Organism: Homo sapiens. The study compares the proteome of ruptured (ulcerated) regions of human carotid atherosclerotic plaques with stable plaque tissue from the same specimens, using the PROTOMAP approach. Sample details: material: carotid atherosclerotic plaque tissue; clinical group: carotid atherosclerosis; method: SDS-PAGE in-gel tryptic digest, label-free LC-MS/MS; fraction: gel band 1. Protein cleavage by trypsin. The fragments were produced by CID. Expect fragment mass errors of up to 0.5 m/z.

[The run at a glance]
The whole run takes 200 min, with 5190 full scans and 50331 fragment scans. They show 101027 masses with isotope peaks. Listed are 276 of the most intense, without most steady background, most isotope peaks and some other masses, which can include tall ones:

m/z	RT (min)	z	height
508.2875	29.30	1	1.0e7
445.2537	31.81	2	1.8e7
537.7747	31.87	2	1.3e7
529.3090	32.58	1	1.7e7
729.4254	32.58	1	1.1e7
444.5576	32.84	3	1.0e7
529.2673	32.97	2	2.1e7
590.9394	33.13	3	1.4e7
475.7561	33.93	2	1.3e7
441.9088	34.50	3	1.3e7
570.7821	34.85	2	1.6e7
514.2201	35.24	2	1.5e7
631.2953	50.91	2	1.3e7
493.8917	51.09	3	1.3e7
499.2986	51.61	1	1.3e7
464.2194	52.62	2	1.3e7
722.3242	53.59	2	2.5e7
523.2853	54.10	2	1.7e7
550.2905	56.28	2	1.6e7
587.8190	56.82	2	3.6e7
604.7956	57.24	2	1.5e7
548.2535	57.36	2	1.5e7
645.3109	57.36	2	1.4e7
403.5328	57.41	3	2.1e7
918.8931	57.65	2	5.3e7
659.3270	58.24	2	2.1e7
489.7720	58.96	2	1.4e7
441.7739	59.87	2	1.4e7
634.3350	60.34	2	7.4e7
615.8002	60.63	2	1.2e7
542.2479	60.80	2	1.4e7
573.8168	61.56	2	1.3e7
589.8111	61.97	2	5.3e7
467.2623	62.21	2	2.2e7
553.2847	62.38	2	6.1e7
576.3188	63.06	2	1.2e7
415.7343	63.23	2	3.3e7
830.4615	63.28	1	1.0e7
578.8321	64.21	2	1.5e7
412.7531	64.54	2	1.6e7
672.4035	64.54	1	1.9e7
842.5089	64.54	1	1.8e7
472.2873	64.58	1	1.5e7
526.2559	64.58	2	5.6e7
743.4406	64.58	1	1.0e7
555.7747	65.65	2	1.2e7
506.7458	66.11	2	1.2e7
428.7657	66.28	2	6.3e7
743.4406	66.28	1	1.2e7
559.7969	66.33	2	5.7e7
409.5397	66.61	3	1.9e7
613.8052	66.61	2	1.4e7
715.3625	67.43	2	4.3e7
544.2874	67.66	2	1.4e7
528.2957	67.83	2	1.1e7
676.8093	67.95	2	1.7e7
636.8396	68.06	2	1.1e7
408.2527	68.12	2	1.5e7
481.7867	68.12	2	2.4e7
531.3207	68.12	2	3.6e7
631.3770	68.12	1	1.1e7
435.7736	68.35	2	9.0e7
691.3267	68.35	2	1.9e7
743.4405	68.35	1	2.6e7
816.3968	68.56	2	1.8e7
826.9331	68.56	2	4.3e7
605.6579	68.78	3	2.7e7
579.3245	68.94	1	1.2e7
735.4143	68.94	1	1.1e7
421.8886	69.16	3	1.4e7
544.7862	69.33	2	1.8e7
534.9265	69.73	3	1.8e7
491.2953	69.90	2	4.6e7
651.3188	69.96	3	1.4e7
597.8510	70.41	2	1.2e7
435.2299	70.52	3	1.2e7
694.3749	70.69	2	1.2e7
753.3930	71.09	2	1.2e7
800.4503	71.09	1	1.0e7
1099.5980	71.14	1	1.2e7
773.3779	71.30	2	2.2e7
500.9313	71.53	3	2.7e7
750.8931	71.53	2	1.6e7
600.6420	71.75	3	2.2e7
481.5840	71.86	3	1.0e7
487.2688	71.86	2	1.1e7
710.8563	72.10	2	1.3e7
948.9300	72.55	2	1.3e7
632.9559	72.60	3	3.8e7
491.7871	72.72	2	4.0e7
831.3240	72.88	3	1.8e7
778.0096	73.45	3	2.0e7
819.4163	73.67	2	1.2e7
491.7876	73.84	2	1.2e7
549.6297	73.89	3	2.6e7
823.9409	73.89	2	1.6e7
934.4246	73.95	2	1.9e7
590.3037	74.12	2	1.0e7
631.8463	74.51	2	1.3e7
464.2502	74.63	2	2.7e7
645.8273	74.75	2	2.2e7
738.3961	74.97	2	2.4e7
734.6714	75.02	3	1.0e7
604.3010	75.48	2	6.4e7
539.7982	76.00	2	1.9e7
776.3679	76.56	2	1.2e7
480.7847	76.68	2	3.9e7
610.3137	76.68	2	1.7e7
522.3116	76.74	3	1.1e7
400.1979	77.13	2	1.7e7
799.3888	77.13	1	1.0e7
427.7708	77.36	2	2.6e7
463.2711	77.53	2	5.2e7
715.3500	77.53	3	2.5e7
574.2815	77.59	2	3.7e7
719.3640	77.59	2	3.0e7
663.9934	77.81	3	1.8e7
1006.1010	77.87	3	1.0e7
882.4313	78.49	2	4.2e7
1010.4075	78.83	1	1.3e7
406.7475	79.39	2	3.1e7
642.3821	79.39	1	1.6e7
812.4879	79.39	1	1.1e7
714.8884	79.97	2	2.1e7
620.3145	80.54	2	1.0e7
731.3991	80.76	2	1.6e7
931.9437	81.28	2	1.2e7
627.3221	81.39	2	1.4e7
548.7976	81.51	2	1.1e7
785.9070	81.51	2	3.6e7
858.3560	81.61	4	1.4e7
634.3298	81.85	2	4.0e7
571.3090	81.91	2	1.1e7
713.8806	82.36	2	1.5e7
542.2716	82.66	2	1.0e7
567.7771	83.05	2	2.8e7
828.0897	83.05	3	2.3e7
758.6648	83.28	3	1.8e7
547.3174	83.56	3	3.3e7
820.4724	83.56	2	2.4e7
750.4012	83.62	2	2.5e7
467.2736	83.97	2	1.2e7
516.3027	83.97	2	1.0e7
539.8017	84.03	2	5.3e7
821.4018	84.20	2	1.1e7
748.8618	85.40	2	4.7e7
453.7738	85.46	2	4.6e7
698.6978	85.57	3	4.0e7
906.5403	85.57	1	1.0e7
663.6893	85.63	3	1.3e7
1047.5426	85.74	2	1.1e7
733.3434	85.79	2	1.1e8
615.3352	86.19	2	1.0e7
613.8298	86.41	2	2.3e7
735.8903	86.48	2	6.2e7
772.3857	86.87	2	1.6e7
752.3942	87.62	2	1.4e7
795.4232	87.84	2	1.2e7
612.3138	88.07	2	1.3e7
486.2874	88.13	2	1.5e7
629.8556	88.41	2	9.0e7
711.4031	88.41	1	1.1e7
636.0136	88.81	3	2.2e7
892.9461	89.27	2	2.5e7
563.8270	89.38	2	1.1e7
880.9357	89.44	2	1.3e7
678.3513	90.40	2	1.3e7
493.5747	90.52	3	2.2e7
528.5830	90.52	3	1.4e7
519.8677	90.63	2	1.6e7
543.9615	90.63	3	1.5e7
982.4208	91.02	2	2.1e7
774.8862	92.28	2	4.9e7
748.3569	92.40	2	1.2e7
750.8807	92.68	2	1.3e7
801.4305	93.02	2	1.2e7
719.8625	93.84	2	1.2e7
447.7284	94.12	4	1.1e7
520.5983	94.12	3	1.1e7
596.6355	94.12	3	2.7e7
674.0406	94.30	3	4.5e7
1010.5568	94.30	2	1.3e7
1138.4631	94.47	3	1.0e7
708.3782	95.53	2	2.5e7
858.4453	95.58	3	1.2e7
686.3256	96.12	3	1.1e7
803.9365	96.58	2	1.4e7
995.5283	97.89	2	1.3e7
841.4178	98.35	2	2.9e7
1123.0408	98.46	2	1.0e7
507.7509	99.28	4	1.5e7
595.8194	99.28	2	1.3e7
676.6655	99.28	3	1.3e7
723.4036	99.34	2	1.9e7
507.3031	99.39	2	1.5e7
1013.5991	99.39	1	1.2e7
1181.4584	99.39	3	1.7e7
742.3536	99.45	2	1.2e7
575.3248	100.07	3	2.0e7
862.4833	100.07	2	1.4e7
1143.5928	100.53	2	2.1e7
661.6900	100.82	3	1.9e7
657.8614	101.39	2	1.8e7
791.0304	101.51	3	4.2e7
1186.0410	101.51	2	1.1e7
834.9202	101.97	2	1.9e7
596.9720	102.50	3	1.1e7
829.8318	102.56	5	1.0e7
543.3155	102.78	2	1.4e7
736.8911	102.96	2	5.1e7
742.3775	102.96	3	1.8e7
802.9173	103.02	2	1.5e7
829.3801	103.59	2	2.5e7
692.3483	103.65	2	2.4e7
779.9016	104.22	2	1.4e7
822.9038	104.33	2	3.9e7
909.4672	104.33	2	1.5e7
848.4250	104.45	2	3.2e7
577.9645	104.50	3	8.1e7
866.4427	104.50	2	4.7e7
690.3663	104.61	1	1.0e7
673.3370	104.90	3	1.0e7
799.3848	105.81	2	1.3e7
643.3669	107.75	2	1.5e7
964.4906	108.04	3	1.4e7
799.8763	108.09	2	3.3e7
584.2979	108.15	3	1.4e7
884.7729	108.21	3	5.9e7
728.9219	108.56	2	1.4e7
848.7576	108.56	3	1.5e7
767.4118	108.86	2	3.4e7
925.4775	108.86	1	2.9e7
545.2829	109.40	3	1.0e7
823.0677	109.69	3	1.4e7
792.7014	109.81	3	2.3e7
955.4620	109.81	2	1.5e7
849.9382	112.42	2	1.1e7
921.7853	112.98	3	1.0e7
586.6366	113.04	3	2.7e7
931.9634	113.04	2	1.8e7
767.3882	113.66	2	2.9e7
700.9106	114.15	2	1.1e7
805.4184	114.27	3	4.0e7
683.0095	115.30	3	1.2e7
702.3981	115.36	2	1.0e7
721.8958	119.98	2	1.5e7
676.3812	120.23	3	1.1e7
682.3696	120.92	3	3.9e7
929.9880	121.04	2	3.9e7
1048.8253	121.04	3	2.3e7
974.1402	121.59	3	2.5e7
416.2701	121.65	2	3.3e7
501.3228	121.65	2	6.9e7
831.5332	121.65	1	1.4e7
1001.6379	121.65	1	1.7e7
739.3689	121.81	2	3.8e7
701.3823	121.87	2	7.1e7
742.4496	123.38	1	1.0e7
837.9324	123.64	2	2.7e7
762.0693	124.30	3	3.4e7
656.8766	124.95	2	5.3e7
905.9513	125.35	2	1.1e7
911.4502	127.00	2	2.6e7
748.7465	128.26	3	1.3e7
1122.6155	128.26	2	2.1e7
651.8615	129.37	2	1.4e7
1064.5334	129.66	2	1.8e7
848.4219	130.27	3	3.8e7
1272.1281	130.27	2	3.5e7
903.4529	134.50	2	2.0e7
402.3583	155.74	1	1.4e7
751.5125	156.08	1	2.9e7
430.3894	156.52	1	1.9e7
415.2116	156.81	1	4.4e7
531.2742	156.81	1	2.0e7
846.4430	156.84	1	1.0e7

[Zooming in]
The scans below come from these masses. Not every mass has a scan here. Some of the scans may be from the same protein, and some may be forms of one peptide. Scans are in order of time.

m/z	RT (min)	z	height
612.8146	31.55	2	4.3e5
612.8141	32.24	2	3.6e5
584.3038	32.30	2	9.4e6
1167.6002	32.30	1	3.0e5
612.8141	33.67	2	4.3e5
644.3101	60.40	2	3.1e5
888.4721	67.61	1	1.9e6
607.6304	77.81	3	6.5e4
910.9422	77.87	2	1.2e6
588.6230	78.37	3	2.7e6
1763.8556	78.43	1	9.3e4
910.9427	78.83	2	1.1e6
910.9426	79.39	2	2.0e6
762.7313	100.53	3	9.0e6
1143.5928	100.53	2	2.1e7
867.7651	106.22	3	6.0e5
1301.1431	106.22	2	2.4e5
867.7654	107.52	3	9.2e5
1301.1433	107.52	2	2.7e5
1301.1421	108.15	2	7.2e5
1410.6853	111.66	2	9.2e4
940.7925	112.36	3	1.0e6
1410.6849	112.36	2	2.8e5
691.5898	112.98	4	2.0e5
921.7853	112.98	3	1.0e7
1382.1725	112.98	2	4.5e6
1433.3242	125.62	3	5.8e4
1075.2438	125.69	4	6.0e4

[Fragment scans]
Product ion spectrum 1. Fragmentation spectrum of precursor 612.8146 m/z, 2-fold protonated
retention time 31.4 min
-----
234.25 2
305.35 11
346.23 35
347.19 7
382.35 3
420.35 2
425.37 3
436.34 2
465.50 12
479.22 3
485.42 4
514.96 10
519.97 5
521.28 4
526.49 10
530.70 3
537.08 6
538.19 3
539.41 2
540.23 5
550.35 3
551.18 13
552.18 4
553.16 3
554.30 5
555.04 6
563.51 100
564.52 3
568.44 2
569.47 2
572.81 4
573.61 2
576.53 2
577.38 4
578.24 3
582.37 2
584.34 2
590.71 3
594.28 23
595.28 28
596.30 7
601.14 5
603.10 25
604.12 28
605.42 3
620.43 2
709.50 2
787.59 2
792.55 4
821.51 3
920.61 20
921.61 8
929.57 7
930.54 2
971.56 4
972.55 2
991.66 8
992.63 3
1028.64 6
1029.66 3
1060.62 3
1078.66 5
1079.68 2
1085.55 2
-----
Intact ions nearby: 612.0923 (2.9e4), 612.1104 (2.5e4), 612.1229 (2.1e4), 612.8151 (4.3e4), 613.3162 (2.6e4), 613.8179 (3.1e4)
Fragment annotation: 234.25 = y2, 305.35 = y3, 420.35 = y4, 620.43 = y6, 792.55 = y7, 929.57 = y8, 465.50 = y8(2+), 1028.64 = y9, 514.96 = y9(2+), 563.51 = y10(2+), 605.42 = b5, 920.61 = b8, 991.66 = b9, 1078.66 = b10, 787.59 = b7-18, 1060.62 = b10-18, 604.12 = precursor-18(2+), 921.61 = b8 13C, 930.54 = y8 13C, 992.63 = b9 13C, 1029.66 = y9 13C, 1079.68 = b10 13C
Plausible peptides:
- VPVHD[Carbamidomethyl]VTDASK (prob. 0.60)
- VPVH[Carbamidomethyl]DVTDASK (prob. 0.15)
Same sequence; the site is what is uncertain.
Protein: Filamin-A (FLNA, P21333), if the peptide is right

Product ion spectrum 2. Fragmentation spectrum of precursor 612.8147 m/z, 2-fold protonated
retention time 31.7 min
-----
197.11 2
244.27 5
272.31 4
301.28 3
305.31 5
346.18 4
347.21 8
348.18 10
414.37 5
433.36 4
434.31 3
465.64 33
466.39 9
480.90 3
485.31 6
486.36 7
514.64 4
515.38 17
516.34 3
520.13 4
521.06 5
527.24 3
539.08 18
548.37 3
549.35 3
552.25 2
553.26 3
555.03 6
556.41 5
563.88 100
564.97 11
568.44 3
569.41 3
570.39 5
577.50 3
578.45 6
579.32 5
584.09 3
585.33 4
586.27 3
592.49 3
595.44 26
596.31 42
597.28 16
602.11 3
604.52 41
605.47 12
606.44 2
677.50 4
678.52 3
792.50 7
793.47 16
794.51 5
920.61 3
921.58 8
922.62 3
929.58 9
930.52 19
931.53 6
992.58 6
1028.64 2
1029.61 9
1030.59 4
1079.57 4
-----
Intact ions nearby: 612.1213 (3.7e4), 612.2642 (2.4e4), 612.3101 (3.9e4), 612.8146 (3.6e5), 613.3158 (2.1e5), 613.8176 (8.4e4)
Fragment annotation: 305.31 = y3, 578.45 = y5, 677.50 = y6, 792.50 = y7, 929.58 = y8, 465.64 = y8(2+), 1028.64 = y9, 197.11 = b2, 433.36 = b4, 548.37 = b5, 920.61 = b8
Plausible peptides:
- VPVHDVTD[Carbamidomethyl]ASK (prob. 0.45)
- VPVHD[Carbamidomethyl]VTDASK (prob. 0.20)
Same sequence; the site is what is uncertain.
Protein: Filamin-A (FLNA, P21333), if the peptide is right

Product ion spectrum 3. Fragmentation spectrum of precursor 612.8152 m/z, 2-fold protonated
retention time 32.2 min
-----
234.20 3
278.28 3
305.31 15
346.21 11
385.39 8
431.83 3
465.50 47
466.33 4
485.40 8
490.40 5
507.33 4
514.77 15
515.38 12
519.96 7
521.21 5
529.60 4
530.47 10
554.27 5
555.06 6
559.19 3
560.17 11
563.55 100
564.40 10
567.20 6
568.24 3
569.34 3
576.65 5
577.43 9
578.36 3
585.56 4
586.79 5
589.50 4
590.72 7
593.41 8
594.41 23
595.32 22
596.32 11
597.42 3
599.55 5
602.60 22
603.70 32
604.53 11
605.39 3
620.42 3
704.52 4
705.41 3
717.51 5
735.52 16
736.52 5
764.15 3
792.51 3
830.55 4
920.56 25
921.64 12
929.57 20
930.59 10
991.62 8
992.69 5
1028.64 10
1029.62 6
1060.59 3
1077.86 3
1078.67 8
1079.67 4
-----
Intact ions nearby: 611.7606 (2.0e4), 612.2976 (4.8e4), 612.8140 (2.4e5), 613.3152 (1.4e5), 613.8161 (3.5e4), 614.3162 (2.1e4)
Fragment annotation: 234.20 = y2, 305.31 = y3, 620.42 = y6, 735.52 = y7, 929.57 = y8, 465.50 = y8(2+), 1028.64 = y9, 563.55 = y10(2+), 490.40 = b4, 605.39 = b5, 704.52 = b6, 920.56 = b8, 991.62 = b9, 1078.67 = b10, 717.51 = y7-18, 278.28 = b3-18, 1060.59 = b10-18, 577.43 = a5, 603.70 = precursor-18(2+), 736.52 = y7 13C, 921.64 = b8 13C, 930.59 = y8 13C, 992.69 = b9 13C, 1029.62 = y9 13C, 1079.67 = b10 13C
Plausible peptides:
- VPVH[Carbamidomethyl]DVTDASK (prob. 0.75)
Protein: Filamin-A (FLNA, P21333), if the peptide is right

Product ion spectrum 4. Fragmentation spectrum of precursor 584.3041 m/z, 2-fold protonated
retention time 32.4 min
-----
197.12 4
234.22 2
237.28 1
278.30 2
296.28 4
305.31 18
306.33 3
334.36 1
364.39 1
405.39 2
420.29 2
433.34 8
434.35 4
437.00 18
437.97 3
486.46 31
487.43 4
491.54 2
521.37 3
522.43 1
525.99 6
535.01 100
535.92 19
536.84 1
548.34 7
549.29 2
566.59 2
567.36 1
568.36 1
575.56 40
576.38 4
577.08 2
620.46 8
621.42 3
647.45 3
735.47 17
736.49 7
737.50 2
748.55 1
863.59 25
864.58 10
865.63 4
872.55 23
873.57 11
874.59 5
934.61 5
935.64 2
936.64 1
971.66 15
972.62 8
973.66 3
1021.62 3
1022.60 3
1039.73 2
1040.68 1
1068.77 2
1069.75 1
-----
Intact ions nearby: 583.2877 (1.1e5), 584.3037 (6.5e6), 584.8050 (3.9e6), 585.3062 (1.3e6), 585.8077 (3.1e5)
Fragment annotation: 234.22 = y2, 305.31 = y3, 420.29 = y4, 521.37 = y5, 620.46 = y6, 735.47 = y7, 872.55 = y8, 437.00 = y8(2+), 971.66 = y9, 486.46 = y9(2+), 535.01 = y10(2+), 197.12 = b2, 296.28 = b3, 433.34 = b4, 548.34 = b5, 647.45 = b6, 748.55 = b7, 863.59 = b8, 934.61 = b9, 1021.62 = b10, 575.56 = precursor-18(2+), 522.43 = y5 13C, 549.29 = b5 13C, 621.42 = y6 13C, 736.49 = y7 13C, 864.58 = b8 13C, 873.57 = y8 13C, 935.64 = b9 13C, 972.62 = y9 13C, 1022.60 = b10 13C
Plausible peptides:
- VPVHDVTDASK (prob. 0.99)
Protein: Filamin-A (FLNA, P21333)

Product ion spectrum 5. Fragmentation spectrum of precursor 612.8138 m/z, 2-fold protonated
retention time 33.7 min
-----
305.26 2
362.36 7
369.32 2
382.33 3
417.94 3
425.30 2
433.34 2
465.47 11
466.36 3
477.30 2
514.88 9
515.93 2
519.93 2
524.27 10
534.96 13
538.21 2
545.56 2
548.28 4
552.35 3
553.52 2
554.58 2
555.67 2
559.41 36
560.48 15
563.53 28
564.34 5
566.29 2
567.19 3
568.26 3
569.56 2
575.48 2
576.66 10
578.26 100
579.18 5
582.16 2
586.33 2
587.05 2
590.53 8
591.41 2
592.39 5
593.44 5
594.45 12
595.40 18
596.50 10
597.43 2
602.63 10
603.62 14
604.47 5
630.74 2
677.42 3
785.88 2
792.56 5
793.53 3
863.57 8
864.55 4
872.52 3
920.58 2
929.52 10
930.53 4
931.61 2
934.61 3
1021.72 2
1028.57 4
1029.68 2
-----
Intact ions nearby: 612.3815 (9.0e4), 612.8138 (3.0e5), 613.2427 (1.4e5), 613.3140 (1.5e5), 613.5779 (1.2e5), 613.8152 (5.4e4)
Fragment annotation: none
Plausible peptides: no peptide assigned

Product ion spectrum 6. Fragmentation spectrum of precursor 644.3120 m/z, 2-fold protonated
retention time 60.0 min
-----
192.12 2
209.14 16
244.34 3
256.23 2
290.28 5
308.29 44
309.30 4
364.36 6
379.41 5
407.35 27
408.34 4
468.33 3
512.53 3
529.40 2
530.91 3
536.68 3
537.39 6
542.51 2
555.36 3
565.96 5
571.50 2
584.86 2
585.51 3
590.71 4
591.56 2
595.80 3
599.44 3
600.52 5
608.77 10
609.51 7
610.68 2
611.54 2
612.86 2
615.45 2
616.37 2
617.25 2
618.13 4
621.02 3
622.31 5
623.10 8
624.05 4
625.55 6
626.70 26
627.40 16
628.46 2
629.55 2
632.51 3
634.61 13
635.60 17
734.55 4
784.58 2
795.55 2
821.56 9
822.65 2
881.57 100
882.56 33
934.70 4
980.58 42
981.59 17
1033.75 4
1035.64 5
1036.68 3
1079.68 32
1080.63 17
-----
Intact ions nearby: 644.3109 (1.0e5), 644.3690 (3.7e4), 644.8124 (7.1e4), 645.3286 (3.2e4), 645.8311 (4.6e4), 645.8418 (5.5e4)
Fragment annotation: 881.57 = y7, 980.58 = y8, 1079.68 = y9, 608.77 = y10(2+), 209.14 = b2, 308.29 = b3, 407.35 = b4, 290.28 = b3-18, 379.41 = a4, 635.60 = precursor-18(2+), 408.34 = b4 13C, 882.56 = y7 13C, 981.59 = y8 13C, 1080.63 = y9 13C
Plausible peptides:
- AHVVPC[Carbamidomethyl]FD[Carbamidomethyl]ASK (prob. 0.70)
Protein: Filamin-A (FLNA, P21333), if the peptide is right

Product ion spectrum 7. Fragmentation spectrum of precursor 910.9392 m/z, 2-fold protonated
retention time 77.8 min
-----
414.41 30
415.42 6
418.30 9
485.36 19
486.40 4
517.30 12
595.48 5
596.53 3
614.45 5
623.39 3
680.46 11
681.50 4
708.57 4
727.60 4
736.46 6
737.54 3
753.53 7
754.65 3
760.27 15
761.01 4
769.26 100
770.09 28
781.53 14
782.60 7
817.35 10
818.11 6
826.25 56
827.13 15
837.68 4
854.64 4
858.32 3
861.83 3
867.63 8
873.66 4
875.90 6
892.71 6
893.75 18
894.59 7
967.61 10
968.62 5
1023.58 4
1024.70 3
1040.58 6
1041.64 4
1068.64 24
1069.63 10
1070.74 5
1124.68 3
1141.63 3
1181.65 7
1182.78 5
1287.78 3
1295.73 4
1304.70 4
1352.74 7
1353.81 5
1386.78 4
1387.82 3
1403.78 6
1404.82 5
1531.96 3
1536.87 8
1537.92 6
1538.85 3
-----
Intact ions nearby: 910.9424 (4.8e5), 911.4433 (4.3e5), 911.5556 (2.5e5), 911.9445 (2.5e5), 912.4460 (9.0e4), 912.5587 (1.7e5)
Fragment annotation: 418.30 = y3, 517.30 = y4, 680.46 = y5, 781.53 = y6, 967.61 = y7, 1068.64 = y8, 1181.65 = y9, 1295.73 = y10, 1352.74 = y11, 1536.87 = y13, 769.26 = y13(2+), 826.25 = y14(2+), 753.53 = b8, 854.64 = b9, 1040.58 = b10, 1141.63 = b11, 1304.70 = b12, 1403.78 = b13, 1531.96 = b14, 760.27 = y13-18(2+), 623.39 = b7-17, 736.46 = b8-17, 1023.58 = b10-17, 1124.68 = b11-17, 1287.78 = b12-17, 1386.78 = b13-17, 681.50 = y5 13C, 737.54 = b8-17 13C, 754.65 = b8 13C, 782.60 = y6 13C, 968.62 = y7 13C, 1024.70 = b10-17 13C, 1041.64 = b10 13C, 1069.63 = y8 13C, 1182.78 = y9 13C, 1353.81 = y11 13C, 1387.82 = b13-17 13C, 1404.82 = b13 13C, 1537.92 = y13 13C
Plausible peptides:
- VANPSGNLTE[Carbamidomethyl]TYVQDR (prob. 0.90)
Protein: Filamin-A (FLNA, P21333)

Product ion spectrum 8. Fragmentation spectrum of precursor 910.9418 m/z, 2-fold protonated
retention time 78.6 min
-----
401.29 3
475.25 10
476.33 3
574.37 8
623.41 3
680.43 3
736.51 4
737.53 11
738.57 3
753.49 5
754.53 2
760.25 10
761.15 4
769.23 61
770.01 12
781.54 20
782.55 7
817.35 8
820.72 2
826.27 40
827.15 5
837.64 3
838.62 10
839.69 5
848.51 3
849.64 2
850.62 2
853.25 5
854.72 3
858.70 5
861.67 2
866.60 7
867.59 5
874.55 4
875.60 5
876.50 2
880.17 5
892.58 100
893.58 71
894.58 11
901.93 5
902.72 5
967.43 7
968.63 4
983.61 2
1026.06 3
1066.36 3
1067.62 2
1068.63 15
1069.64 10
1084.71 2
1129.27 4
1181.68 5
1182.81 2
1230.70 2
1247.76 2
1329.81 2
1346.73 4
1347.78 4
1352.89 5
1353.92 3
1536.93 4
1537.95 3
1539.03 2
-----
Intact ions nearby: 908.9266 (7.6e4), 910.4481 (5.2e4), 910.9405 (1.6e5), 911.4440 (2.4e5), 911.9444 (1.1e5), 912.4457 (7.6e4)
Same precursor as scan 7. A modification may sit on another residue here, which would move the fragments between the two sites. Recurring here: scan 7's b9, y7, y8, y9, y11, y13, y13(2+) and y14(2+).
Fragment annotation: 475.25 = y3, 574.37 = y4, 737.53 = y5, 838.62 = y6, 967.43 = y7, 1068.63 = y8, 1181.68 = y9, 1352.89 = y11, 1536.93 = y13, 769.23 = y13(2+), 826.27 = y14(2+), 861.67 = y15(2+), 753.49 = b8, 854.72 = b9, 983.61 = b10, 1084.71 = b11, 1247.76 = b12, 1346.73 = b13, 760.25 = y13-18(2+), 623.41 = b7-17, 736.51 = b8-17, 837.64 = b9-17, 1067.62 = b11-17, 1230.70 = b12-17, 1329.81 = b13-17, 476.33 = y3 13C, 738.57 = y5 13C, 754.53 = b8 13C, 839.69 = y6 13C, 968.63 = y7 13C, 1069.64 = y8 13C, 1182.81 = y9 13C, 1347.78 = b13 13C, 1353.92 = y11 13C, 1537.95 = y13 13C
Plausible peptides:
- VANPSGNLTETYVQD[Carbamidomethyl]R (prob. 0.70)
Protein: Filamin-A (FLNA, P21333), if the peptide is right

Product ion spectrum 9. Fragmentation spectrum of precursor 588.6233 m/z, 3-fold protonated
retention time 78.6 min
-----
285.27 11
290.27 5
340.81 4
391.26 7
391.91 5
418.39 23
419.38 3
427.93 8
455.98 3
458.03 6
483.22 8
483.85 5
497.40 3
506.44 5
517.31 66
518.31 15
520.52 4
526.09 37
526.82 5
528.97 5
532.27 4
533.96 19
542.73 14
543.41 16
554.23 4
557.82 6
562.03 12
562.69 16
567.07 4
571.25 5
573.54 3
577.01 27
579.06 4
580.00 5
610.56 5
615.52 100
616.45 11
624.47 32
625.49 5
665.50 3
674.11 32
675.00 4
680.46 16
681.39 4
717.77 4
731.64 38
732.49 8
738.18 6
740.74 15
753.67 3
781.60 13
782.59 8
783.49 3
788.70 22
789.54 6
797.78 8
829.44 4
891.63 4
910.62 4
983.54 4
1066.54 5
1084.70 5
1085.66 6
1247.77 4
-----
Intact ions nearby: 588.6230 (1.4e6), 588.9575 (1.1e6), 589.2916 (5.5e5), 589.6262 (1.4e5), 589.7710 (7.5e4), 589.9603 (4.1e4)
Compared with scan 7, the neutral mass is about 57.02 Da lighter. Recurring here: that scan's b8, y3, y4, y5 and y6. Shifted by that mass, divided by the ion's charge: that scan's b10 to 983.54, b11 to 1084.70, b12 to 1247.77, y7 to 910.62, y13(2+) to 740.74.
Fragment annotation: 290.27 = y2, 418.39 = y3, 517.31 = y4, 680.46 = y5, 781.60 = y6, 910.62 = y7, 506.44 = y8(2+), 562.69 = y9(2+), 740.74 = y13(2+), 797.78 = y14(2+), 285.27 = b3, 526.09 = b6, 753.67 = b8, 427.93 = b9(2+), 983.54 = b10, 1084.70 = b11, 542.73 = b11(2+), 1247.77 = b12, 624.47 = b12(2+), 674.11 = b13(2+), 738.18 = b14(2+), 731.64 = y13-18(2+), 788.70 = y14-18(2+), 533.96 = b11-18(2+), 615.52 = b12-18(2+), 419.38 = y3 13C, 518.31 = y4 13C, 681.39 = y5 13C, 782.59 = y6 13C
Plausible peptides:
- VANPSGNLTETYVQDR (prob. 0.99)
Protein: Filamin-A (FLNA, P21333)

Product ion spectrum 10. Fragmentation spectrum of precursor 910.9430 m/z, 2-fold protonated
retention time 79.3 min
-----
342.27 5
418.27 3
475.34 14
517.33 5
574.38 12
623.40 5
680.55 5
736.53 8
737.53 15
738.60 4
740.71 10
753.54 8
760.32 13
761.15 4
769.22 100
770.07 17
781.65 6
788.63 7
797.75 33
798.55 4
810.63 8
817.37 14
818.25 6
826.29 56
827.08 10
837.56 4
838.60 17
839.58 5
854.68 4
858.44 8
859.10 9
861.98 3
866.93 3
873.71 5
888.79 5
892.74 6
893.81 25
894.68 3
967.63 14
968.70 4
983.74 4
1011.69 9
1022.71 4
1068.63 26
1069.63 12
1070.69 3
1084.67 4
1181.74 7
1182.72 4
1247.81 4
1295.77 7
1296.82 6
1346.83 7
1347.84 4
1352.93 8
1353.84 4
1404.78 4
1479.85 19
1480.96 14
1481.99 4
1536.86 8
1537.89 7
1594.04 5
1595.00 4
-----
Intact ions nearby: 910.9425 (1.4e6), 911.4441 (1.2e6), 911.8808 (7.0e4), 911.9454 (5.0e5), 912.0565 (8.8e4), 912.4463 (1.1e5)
Same precursor as scan 7, but 2 min later. A modification may sit on another residue here, which would move the fragments between the two sites. Recurring here: that scan's b9, y7, y8, y9, y10, y13, y13(2+) and y14(2+).
Fragment annotation: 475.34 = y3, 574.38 = y4, 737.53 = y5, 838.60 = y6, 967.63 = y7, 1068.63 = y8, 1181.74 = y9, 1295.77 = y10, 1536.86 = y13, 769.22 = y13(2+), 826.29 = y14(2+), 753.54 = b8, 854.68 = b9, 983.74 = b10, 1084.67 = b11, 1247.81 = b12, 1346.83 = b13, 623.40 = b7-17, 736.53 = b8-17, 837.56 = b9-17, 738.60 = y5 13C, 839.58 = y6 13C, 968.70 = y7 13C, 1069.63 = y8 13C, 1182.72 = y9 13C, 1296.82 = y10 13C, 1347.84 = b13 13C, 1537.89 = y13 13C
Plausible peptides:
- VANPSGNLTETYVQD[Carbamidomethyl]R (prob. 0.70)
Protein: Filamin-A (FLNA, P21333), if the peptide is right

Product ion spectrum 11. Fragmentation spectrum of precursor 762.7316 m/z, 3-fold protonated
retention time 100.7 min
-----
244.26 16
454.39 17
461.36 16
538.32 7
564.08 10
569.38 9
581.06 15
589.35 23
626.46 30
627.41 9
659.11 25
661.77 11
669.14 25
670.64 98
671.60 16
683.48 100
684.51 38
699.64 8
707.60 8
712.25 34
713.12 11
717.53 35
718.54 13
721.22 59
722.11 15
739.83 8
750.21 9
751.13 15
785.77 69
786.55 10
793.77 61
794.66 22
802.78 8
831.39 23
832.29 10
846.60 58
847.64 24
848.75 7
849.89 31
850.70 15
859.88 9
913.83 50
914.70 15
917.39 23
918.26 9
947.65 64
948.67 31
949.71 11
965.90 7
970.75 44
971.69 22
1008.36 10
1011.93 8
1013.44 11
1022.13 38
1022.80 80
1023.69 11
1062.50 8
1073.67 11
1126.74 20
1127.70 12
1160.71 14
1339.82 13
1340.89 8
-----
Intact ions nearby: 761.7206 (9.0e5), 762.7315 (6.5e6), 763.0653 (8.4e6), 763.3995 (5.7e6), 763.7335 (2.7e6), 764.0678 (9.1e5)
Fragment annotation: 244.26 = y2, 454.39 = y4, 569.38 = y5, 626.46 = y6, 683.48 = y7, 846.60 = y8, 947.65 = y9, 1160.71 = y11, 581.06 = y11(2+), 659.11 = y13(2+), 785.77 = y16(2+), 849.89 = y17(2+), 913.83 = y18(2+), 1011.93 = y20(2+), 1062.50 = y21(2+), 461.36 = b4, 589.35 = b5, 717.53 = b6, 970.75 = b9, 1126.74 = b11, 564.08 = b11(2+), 1339.82 = b13, 670.64 = b13(2+), 721.22 = b14(2+), 802.78 = b15(2+), 831.39 = b16(2+), 859.88 = b17(2+), 917.39 = b18(2+), 965.90 = b19(2+), 1022.13 = b20(2+), 712.25 = b14-18(2+), 793.77 = b15-18(2+), 627.41 = y6 13C, 684.51 = y7 13C, 718.54 = b6 13C, 847.64 = y8 13C, 948.67 = y9 13C, 971.69 = b9 13C, 1127.70 = b11 13C, 1340.89 = b13 13C
Plausible peptides:
- YTPVQQGPVGVNVTYGGDPIPK (prob. 0.99)
Protein: Filamin-A (FLNA, P21333)

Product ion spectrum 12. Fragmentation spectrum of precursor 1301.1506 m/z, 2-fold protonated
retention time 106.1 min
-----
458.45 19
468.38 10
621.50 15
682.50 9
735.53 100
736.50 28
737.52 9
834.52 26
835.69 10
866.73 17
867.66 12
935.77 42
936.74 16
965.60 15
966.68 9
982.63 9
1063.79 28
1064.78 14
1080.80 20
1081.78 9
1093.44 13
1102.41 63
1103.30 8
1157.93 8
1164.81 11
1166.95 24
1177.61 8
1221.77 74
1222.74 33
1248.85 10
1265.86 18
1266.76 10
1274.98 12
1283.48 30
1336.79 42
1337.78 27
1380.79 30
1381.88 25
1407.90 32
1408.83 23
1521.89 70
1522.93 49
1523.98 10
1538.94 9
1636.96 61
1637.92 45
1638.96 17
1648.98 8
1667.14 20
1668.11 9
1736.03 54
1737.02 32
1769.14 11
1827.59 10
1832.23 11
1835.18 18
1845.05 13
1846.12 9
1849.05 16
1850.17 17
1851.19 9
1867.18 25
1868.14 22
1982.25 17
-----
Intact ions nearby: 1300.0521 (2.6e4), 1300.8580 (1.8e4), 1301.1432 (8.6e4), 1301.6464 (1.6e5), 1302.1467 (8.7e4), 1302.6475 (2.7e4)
Fragment annotation: 458.45 = y4, 621.50 = y5, 735.53 = y6, 834.52 = y7, 935.77 = y8, 1063.79 = y9, 1164.81 = y10, 1221.77 = y11, 1336.79 = y12, 1407.90 = y13, 1521.89 = y14, 1636.96 = y15, 1736.03 = y16, 1835.18 = y17, 1102.41 = y20(2+), 1166.95 = y21(2+), 866.73 = b8, 965.60 = b9, 1080.80 = b10, 1265.86 = b12, 1380.79 = b13, 1538.94 = b15, 1867.18 = b18, 1157.93 = y21-18(2+), 1177.61 = b11-17, 1248.85 = b12-17, 1648.98 = b16-18, 1849.05 = b18-18, 468.38 = a5, 736.50 = y6 13C, 835.69 = y7 13C, 867.66 = b8 13C, 936.74 = y8 13C, 966.68 = b9 13C, 1064.78 = y9 13C, 1081.78 = b10 13C, 1222.74 = y11 13C, 1266.76 = b12 13C, 1337.78 = y12 13C, 1381.88 = b13 13C, 1408.83 = y13 13C, 1522.93 = y14 13C, 1637.92 = y15 13C, 1737.02 = y16 13C, 1850.17 = b18-18 13C, 1868.14 = b18 13C
Plausible peptides:
- GLVEPVD[Carbamidomethyl]VVDNADGTQTVNYVPSR (prob. 0.60)
- GLVE[Carbamidomethyl]PVDVVDNADGTQTVNYVPSR (prob. 0.10)
Same sequence; the site is what is uncertain.
Protein: Filamin-A (FLNA, P21333), if the peptide is right

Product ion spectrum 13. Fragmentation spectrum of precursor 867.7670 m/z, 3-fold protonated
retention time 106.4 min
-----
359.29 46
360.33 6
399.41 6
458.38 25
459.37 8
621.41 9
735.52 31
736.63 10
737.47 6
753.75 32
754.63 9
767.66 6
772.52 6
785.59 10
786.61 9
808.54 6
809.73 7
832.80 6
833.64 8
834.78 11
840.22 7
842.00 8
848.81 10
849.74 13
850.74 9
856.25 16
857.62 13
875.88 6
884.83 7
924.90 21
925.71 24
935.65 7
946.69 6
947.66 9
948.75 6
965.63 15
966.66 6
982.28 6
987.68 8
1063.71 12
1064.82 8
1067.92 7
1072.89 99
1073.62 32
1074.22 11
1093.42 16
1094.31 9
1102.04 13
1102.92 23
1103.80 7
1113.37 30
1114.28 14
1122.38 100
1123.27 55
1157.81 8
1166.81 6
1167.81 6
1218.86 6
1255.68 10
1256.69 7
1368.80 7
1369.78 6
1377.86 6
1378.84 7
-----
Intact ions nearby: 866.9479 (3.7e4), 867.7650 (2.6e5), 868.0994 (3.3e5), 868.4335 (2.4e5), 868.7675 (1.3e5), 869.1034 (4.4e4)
Fragment annotation: 359.29 = y3, 458.38 = y4, 621.41 = y5, 735.52 = y6, 935.65 = y8, 1102.04 = y20(2+), 399.41 = b4, 965.63 = b9, 1072.89 = b20(2+), 1122.38 = b21(2+), 1157.81 = y21-18(2+), 947.66 = b9-18, 1113.37 = b21-18(2+), 1063.71 = y9 or b20-18(2+), 360.33 = y3 13C, 459.37 = y4 13C, 736.63 = y6 13C, 948.75 = b9-18 13C, 966.66 = b9 13C
Plausible peptides:
- GLVEPVD[Carbamidomethyl]VVDNADGTQTVNYVPSR (prob. 0.25)
- GLVE[Carbamidomethyl]PVDVVDNADGTQTVNYVPSR (prob. 0.10)
Same sequence; the site is what is uncertain.
Protein: Filamin-A (FLNA, P21333), if the peptide is right

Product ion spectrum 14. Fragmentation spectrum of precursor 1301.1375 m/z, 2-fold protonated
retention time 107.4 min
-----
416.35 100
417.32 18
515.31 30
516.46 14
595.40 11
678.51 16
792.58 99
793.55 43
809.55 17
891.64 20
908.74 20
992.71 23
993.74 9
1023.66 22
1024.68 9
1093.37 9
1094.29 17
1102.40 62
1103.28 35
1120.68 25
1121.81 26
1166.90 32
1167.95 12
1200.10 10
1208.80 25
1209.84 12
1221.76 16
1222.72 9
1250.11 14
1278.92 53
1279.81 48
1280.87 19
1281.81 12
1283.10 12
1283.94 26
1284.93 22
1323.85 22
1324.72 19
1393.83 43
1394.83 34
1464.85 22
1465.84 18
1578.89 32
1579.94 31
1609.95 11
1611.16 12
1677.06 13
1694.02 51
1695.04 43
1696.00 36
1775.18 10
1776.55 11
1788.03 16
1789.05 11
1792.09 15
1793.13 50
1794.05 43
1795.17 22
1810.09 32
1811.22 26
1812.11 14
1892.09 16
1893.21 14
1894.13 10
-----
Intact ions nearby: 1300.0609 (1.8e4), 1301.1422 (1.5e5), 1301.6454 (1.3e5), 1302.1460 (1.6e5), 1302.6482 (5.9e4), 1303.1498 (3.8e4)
Fragment annotation: none
Plausible peptides: unknown

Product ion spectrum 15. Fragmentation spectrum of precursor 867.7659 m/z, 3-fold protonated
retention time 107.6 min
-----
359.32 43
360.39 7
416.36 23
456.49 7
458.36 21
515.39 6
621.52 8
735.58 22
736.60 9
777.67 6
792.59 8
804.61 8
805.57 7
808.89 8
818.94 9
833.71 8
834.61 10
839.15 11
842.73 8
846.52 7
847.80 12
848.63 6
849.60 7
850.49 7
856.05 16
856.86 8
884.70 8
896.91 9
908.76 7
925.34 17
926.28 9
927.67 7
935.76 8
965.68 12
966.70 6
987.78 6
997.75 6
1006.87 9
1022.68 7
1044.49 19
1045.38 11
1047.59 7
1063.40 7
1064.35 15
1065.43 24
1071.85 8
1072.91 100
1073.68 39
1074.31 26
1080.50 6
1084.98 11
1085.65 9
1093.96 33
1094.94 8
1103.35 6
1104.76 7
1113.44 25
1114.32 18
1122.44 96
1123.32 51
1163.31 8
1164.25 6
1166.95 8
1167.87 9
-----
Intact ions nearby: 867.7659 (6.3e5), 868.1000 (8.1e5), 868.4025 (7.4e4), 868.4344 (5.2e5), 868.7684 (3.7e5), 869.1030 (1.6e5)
Fragment annotation: none
Plausible peptides: no reliable match

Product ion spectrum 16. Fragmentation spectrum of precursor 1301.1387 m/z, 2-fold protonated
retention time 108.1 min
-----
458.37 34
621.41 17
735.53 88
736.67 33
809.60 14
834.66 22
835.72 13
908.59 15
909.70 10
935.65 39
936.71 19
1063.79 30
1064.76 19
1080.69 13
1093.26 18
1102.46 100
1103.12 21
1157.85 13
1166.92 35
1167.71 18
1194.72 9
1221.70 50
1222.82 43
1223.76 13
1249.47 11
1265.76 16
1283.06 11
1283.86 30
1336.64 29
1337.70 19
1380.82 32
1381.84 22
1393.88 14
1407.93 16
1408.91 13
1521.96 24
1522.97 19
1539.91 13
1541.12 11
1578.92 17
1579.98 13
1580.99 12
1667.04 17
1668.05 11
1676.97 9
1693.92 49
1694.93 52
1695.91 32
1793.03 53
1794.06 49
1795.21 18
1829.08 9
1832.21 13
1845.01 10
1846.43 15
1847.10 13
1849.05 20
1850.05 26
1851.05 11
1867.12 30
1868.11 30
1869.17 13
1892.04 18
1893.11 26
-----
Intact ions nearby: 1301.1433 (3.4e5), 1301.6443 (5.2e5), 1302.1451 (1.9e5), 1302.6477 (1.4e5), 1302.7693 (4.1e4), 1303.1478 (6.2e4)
Fragment annotation: 458.37 = y4, 621.41 = y5, 735.53 = y6, 834.66 = y7, 935.65 = y8, 1063.79 = y9, 1221.70 = y11, 1336.64 = y12, 1407.93 = y13, 1521.96 = y14, 1693.92 = y15, 1793.03 = y16, 1892.04 = y17, 1102.46 = y20(2+), 1166.92 = y21(2+), 809.60 = b8, 908.59 = b9, 1080.69 = b10, 1194.72 = b11, 1265.76 = b12, 1380.82 = b13, 1667.04 = b16, 1867.12 = b18, 1676.97 = y15-17, 1157.85 = y21-18(2+), 1849.05 = b18-18, 1850.05 = b18-17, 736.67 = y6 13C, 835.72 = y7 13C, 909.70 = b9 13C, 936.71 = y8 13C, 1064.76 = y9 13C, 1222.82 = y11 13C, 1337.70 = y12 13C, 1381.84 = b13 13C, 1408.91 = y13 13C, 1522.97 = y14 13C, 1668.05 = b16 13C, 1694.93 = y15 13C, 1794.06 = y16 13C, 1851.05 = b18-17 13C, 1868.11 = b18 13C, 1893.11 = y17 13C
Plausible peptides:
- GLVEPVDVVD[Carbamidomethyl]NADGTQTVNYVPSR (prob. 0.75)
Protein: Filamin-A (FLNA, P21333), if the peptide is right

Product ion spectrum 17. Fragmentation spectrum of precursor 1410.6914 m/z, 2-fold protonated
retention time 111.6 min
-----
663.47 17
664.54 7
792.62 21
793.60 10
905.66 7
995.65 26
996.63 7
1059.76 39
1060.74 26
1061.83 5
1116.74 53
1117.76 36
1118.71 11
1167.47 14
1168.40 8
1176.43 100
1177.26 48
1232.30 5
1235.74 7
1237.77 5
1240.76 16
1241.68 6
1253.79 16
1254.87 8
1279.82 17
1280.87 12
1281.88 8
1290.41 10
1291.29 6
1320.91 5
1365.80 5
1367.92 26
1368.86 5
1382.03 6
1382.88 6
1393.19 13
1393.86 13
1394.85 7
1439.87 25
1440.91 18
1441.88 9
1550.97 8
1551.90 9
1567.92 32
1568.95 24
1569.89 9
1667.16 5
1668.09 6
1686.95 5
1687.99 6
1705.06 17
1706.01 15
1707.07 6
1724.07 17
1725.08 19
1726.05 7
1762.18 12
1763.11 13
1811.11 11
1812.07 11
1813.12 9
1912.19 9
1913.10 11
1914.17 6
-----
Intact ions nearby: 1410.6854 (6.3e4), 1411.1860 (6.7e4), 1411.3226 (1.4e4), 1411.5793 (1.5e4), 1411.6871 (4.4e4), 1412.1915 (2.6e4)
Fragment annotation: 663.47 = y6, 792.62 = y7, 905.66 = y8, 1059.76 = y10, 1116.74 = y11, 1279.82 = y12, 1439.87 = y13, 1567.92 = y14, 1724.07 = y16, 1811.11 = y17, 1912.19 = y18, 1176.43 = y22(2+), 1240.76 = y23(2+), 1290.41 = y24(2+), 1253.79 = b12, 1382.03 = b13, 1705.06 = b15, 1550.97 = y14-17, 1167.47 = y22-18(2+), 1235.74 = b12-18, 1686.95 = b15-18, 1687.99 = b15-17, 664.54 = y6 13C, 793.60 = y7 13C, 1060.74 = y10 13C, 1117.76 = y11 13C, 1254.87 = b12 13C, 1280.87 = y12 13C, 1382.88 = b13 13C, 1440.91 = y13 13C, 1551.90 = y14-17 13C, 1568.95 = y14 13C, 1725.08 = y16 13C, 1812.07 = y17 13C, 1913.10 = y18 13C
Plausible peptides:
- LQVEPAVD[Carbamidomethyl]TSGVQC[Carbamidomethyl]YGPGIEGQGVFR (prob. 0.55)
- LQVE[Carbamidomethyl]PAVDTSGVQC[Carbamidomethyl]YGPGIEGQGVFR (prob. 0.10)
Same sequence; the site is what is uncertain.
Protein: Filamin-A (FLNA, P21333), if the peptide is right

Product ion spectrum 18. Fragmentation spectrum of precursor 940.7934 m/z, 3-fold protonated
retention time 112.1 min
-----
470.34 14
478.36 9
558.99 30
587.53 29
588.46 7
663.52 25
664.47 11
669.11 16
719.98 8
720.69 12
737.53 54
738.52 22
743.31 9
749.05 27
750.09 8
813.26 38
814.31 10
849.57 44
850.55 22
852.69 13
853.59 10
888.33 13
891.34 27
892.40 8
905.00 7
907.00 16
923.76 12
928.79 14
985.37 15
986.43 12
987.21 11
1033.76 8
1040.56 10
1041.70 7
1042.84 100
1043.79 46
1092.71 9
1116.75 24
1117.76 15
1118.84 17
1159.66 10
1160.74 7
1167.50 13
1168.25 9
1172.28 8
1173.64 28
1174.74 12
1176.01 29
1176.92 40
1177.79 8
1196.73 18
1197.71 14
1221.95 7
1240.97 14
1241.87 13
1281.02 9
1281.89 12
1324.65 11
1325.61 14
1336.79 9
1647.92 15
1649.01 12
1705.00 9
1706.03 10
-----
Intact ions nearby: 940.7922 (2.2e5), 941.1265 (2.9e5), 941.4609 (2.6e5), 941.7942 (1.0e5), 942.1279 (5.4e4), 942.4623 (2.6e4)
Fragment annotation: 478.36 = y4, 663.52 = y6, 849.57 = y7, 1116.75 = y10, 558.99 = y10(2+), 1173.64 = y11, 587.53 = y11(2+), 1336.79 = y12, 669.11 = y12(2+), 749.05 = y13(2+), 813.26 = y14(2+), 891.34 = y16(2+), 985.37 = y18(2+), 1042.84 = y19(2+), 1240.97 = y23(2+), 470.34 = b4, 737.53 = b7, 1040.56 = b10, 1196.73 = b12, 1324.65 = b13, 743.31 = b14(2+), 1647.92 = b15, 1705.00 = b16, 1172.28 = b22(2+), 1033.76 = y19-18(2+), 664.47 = y6 13C, 738.52 = b7 13C, 850.55 = y7 13C, 1041.70 = b10 13C, 1117.76 = y10 13C, 1174.74 = y11 13C, 1197.71 = b12 13C, 1649.01 = b15 13C, 1706.03 = b16 13C
Plausible peptides:
- LQVEPAVDTSGVQC[Carbamidomethyl]YGPGIE[Carbamidomethyl]GQGVFR (prob. 0.70)
Protein: Filamin-A (FLNA, P21333), if the peptide is right

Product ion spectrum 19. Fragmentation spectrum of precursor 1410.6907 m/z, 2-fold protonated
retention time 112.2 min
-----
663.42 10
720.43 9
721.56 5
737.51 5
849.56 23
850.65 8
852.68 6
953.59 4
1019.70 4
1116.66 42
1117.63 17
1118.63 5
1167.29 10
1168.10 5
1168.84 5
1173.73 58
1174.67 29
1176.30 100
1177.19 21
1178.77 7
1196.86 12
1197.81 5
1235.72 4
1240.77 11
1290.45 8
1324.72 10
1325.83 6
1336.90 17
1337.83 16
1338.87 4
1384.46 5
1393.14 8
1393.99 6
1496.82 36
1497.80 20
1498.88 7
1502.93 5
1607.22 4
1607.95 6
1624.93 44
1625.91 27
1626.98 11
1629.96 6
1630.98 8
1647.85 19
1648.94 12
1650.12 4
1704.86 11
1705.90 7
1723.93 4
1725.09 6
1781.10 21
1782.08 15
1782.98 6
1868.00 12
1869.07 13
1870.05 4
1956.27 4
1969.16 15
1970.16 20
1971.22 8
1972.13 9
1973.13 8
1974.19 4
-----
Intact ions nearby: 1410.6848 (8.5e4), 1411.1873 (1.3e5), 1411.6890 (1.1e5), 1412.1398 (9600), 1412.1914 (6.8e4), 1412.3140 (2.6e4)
Fragment annotation: 663.42 = y6, 849.56 = y7, 1019.70 = y9, 1116.66 = y10, 1173.73 = y11, 1336.90 = y12, 1496.82 = y13, 1624.93 = y14, 1723.93 = y15, 1781.10 = y16, 1868.00 = y17, 1969.16 = y18, 1176.30 = y22(2+), 1240.77 = y23(2+), 1290.45 = y24(2+), 737.51 = b7, 852.68 = b8, 953.59 = b9, 1196.86 = b12, 1324.72 = b13, 1647.85 = b15, 1704.86 = b16, 1607.95 = y14-17, 1167.29 = y22-18(2+), 720.43 = b7-17, 1178.77 = b12-18, 1629.96 = b15-18, 1630.98 = b15-17, 1168.84 = a12, 721.56 = b7-17 13C, 850.65 = y7 13C, 1117.63 = y10 13C, 1174.67 = y11 13C, 1197.81 = b12 13C, 1325.83 = b13 13C, 1337.83 = y12 13C, 1497.80 = y13 13C, 1625.91 = y14 13C, 1648.94 = b15 13C, 1782.08 = y16 13C, 1869.07 = y17 13C, 1970.16 = y18 13C
Plausible peptides:
- LQVEPAVDTSGVQC[Carbamidomethyl]YGPGIE[Carbamidomethyl]GQGVFR (prob. 0.65)
Protein: Filamin-A (FLNA, P21333), if the peptide is right

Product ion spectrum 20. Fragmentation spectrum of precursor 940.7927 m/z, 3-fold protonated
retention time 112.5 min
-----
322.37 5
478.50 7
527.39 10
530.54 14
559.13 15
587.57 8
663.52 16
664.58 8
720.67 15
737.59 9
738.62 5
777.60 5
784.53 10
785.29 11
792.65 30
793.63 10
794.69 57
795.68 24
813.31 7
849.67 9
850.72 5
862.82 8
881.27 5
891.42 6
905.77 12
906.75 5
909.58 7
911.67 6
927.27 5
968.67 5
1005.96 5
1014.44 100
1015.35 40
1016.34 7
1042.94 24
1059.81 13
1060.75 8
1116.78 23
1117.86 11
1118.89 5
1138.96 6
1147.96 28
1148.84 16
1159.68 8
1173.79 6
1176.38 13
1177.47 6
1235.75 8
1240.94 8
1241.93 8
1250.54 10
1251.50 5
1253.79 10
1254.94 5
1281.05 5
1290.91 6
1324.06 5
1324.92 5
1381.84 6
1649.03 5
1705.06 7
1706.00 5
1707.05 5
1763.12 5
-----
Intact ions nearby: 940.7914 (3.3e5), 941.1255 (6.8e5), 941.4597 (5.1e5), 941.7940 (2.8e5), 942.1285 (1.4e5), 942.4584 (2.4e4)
Fragment annotation: 322.37 = y2, 478.50 = y4, 663.52 = y6, 792.65 = y7, 905.77 = y8, 1059.81 = y10, 530.54 = y10(2+), 1116.78 = y11, 559.13 = y11(2+), 720.67 = y13(2+), 784.53 = y14(2+), 862.82 = y16(2+), 1014.44 = y19(2+), 1147.96 = y22(2+), 527.39 = b4, 794.69 = b7, 909.58 = b8, 1253.79 = b12, 1381.84 = b13, 1705.06 = b15, 1250.54 = b24(2+), 1324.06 = b25(2+), 1649.03 = y15-18, 1138.96 = y22-18(2+), 777.60 = b7-17, 1235.75 = b12-18, 664.58 = y6 13C, 793.63 = y7 13C, 795.68 = b7 13C, 906.75 = y8 13C, 1060.75 = y10 13C, 1117.86 = y11 13C, 1254.94 = b12 13C
Plausible peptides:
- [Carbamidomethyl]-LQVEPAVDTSGVQC[Carbamidomethyl]YGPGIEGQGVFR (prob. 0.50)
- LQVE[Carbamidomethyl]PAVDTSGVQC[Carbamidomethyl]YGPGIEGQGVFR (prob. 0.25)
- LQVEPAVD[Carbamidomethyl]TSGVQC[Carbamidomethyl]YGPGIEGQGVFR (prob. 0.10)
Same sequence; the site is what is uncertain.
Protein: Filamin-A (FLNA, P21333)

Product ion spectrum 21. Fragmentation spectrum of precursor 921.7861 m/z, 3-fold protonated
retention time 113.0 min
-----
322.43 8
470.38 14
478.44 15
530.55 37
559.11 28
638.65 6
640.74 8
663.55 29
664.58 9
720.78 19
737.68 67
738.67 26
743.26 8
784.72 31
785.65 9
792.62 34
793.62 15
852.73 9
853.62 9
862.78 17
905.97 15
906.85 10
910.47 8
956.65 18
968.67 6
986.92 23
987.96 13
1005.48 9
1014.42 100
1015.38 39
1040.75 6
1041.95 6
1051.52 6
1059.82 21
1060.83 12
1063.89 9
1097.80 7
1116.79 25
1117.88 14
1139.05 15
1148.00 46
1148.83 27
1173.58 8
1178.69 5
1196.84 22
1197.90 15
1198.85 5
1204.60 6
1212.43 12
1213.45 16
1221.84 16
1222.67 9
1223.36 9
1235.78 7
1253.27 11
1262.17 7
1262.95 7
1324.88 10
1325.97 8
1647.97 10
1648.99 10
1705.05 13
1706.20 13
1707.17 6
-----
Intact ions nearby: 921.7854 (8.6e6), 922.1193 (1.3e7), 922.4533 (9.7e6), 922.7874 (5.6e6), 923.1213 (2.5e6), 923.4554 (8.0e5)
Fragment annotation: 322.43 = y2, 478.44 = y4, 663.55 = y6, 792.62 = y7, 1059.82 = y10, 530.55 = y10(2+), 1116.79 = y11, 559.11 = y11(2+), 640.74 = y12(2+), 720.78 = y13(2+), 784.72 = y14(2+), 862.78 = y16(2+), 905.97 = y17(2+), 956.65 = y18(2+), 1014.42 = y19(2+), 1063.89 = y20(2+), 1148.00 = y22(2+), 1212.43 = y23(2+), 470.38 = b4, 638.65 = b6, 737.68 = b7, 852.73 = b8, 1040.75 = b10, 1097.80 = b11, 1196.84 = b12, 1324.88 = b13, 743.26 = b14(2+), 1647.97 = b15, 1705.05 = b16, 986.92 = b19(2+), 1221.84 = b24(2+), 1262.95 = y12-17, 1178.69 = b12-18, 664.58 = y6 13C, 738.67 = b7 13C, 793.62 = y7 13C, 1060.83 = y10 13C, 1117.88 = y11 13C, 1197.90 = b12 13C, 1648.99 = b15 13C, 1706.20 = b16 13C
Plausible peptides:
- LQVEPAVDTSGVQC[Carbamidomethyl]YGPGIEGQGVFR (prob. 0.99)
Protein: Filamin-A (FLNA, P21333)

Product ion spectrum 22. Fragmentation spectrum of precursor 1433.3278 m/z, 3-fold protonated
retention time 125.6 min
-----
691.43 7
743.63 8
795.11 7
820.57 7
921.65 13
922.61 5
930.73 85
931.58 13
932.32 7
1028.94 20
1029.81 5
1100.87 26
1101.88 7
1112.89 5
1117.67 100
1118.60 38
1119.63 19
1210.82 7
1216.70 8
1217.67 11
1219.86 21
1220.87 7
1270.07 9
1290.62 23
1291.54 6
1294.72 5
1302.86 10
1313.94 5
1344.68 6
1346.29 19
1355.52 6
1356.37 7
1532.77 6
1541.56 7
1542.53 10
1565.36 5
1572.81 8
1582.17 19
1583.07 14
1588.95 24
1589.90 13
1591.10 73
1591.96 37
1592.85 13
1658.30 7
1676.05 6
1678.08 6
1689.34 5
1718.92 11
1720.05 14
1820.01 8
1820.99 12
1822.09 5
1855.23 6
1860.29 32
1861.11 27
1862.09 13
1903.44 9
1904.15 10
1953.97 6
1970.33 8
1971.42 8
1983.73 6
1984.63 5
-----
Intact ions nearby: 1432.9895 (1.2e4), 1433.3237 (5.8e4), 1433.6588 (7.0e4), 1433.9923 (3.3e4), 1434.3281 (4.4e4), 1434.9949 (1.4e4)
Fragment annotation: 691.43 = y6, 820.57 = y7, 921.65 = y8, 1117.67 = y10, 1216.70 = y11, 1589.90 = y14, 1028.94 = y19(2+), 1290.62 = y24(2+), 1855.23 = y34(2+), 1903.44 = y35(2+), 1953.97 = y36(2+), 1718.92 = b15, 1820.01 = b16, 1219.86 = b22(2+), 1355.52 = b25(2+), 1591.10 = b29(2+), 1689.34 = b31(2+), 1572.81 = y14-17, 1210.82 = b22-18(2+), 1302.86 = b24-18(2+), 1346.29 = b25-18(2+), 922.61 = y8 13C, 1118.60 = y10 13C, 1720.05 = b15 13C
Plausible peptides:
- VEYTPYEEGLHSVDVTYDGSPVPSSPFQ[Deamidated]VPVTEGC[Carbamidomethyl]DPSR (prob. 0.40)
Protein: Filamin-A (FLNA, P21333), if the peptide is right

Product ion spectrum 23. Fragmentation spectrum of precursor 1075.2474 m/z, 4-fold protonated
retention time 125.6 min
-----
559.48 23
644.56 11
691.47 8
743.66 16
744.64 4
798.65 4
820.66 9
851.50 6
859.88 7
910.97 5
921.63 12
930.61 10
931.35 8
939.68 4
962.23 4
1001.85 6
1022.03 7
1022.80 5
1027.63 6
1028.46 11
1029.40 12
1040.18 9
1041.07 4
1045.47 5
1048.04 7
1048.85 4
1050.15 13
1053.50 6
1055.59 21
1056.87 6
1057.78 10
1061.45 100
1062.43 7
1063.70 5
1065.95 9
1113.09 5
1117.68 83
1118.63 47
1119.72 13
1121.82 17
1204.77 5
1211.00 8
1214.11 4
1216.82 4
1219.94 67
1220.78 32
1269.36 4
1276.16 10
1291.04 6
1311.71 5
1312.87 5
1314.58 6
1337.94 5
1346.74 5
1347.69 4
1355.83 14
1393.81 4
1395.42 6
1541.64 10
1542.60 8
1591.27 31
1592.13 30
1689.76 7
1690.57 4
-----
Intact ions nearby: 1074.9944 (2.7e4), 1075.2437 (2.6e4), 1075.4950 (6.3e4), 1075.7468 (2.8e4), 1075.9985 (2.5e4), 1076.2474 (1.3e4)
Fragment annotation: 691.47 = y6, 820.66 = y7, 921.63 = y8, 1117.68 = y10, 559.48 = y10(2+), 1216.82 = y11, 930.61 = y17(2+), 1028.46 = y19(2+), 1121.82 = b20(2+), 1219.94 = b22(2+), 1311.71 = b24(2+), 1541.64 = b28(2+), 1211.00 = b22-18(2+), 1118.63 = y10 13C
Plausible peptides:
- VEYTPYEEGLHSVDVTYDGSPVPSSPFQVPVTEGC[Carbamidomethyl]DPSR picked at isotope +1 (prob. 0.45)
- VEYTPYEEGLHSVDVTYDGSPVPSSPFQ[Deamidated]VPVTEGC[Carbamidomethyl]DPSR (prob. 0.05)
A deamidated peptide is hard to tell from a heavier isotope of the unmodified one.
Protein: Filamin-A (FLNA, P21333), if the peptide is right

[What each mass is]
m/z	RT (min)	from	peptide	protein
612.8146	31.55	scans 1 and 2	VPVHD[Carbamidomethyl]VTDASK (uncertain)	FLNA, if the peptide is right
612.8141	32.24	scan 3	VPVH[Carbamidomethyl]DVTDASK (uncertain)	FLNA, if the peptide is right
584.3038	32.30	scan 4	VPVHDVTDASK	FLNA
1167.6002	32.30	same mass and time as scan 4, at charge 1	VPVHDVTDASK	FLNA
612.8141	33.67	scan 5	unassigned	-
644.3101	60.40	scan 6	AHVVPC[Carbamidomethyl]FD[Carbamidomethyl]ASK (uncertain)	FLNA, if the peptide is right
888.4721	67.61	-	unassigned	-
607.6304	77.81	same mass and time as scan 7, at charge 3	VANPSGNLTE[Carbamidomethyl]TYVQDR	FLNA
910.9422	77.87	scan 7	VANPSGNLTE[Carbamidomethyl]TYVQDR	FLNA
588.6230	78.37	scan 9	VANPSGNLTETYVQDR	FLNA
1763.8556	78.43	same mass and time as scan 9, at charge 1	VANPSGNLTETYVQDR	FLNA
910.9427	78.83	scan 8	VANPSGNLTETYVQD[Carbamidomethyl]R (uncertain)	FLNA, if the peptide is right
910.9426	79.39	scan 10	VANPSGNLTETYVQD[Carbamidomethyl]R (uncertain)	FLNA, if the peptide is right
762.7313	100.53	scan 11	YTPVQQGPVGVNVTYGGDPIPK	FLNA
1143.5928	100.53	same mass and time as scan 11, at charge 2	YTPVQQGPVGVNVTYGGDPIPK	FLNA
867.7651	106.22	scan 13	GLVEPVD[Carbamidomethyl]VVDNADGTQTVNYVPSR (only a guess)	FLNA, if the peptide is right
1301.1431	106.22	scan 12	GLVEPVD[Carbamidomethyl]VVDNADGTQTVNYVPSR (uncertain)	FLNA, if the peptide is right
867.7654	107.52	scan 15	unassigned	-
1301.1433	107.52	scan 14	unassigned	-
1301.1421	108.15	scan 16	GLVEPVDVVD[Carbamidomethyl]NADGTQTVNYVPSR (uncertain)	FLNA, if the peptide is right
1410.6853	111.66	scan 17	LQVEPAVD[Carbamidomethyl]TSGVQC[Carbamidomethyl]YGPGIEGQGVFR (uncertain)	FLNA, if the peptide is right
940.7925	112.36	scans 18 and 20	LQVEPAVDTSGVQC[Carbamidomethyl]YGPGIE[Carbamidomethyl]GQGVFR (uncertain)	FLNA, if the peptide is right
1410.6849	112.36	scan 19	LQVEPAVDTSGVQC[Carbamidomethyl]YGPGIE[Carbamidomethyl]GQGVFR (uncertain)	FLNA, if the peptide is right
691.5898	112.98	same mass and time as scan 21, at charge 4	LQVEPAVDTSGVQC[Carbamidomethyl]YGPGIEGQGVFR	FLNA
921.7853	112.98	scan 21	LQVEPAVDTSGVQC[Carbamidomethyl]YGPGIEGQGVFR	FLNA
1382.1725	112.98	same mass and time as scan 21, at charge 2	LQVEPAVDTSGVQC[Carbamidomethyl]YGPGIEGQGVFR	FLNA
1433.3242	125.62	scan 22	VEYTPYEEGLHSVDVTYDGSPVPSSPFQ[Deamidated]VPVTEGC[Carbamidomethyl]DPSR (only a guess)	FLNA, if the peptide is right
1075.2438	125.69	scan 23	VEYTPYEEGLHSVDVTYDGSPVPSSPFQVPVTEGC[Carbamidomethyl]DPSR picked at isotope +1 (only a guess)	FLNA, if the peptide is right

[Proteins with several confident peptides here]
- Scans 4, 7, 9, 11, 20 and 21: 4 peptides of Filamin-A (FLNA, P21333). These scans cover residues 937-958, 1247-1272, 1297-1312 and 1440-1450 of its 2647 residues. Scans 1, 2, 3, 6, 8, 10, 12, 13, 16, 17, 18, 19, 22 and 23 may belong here too.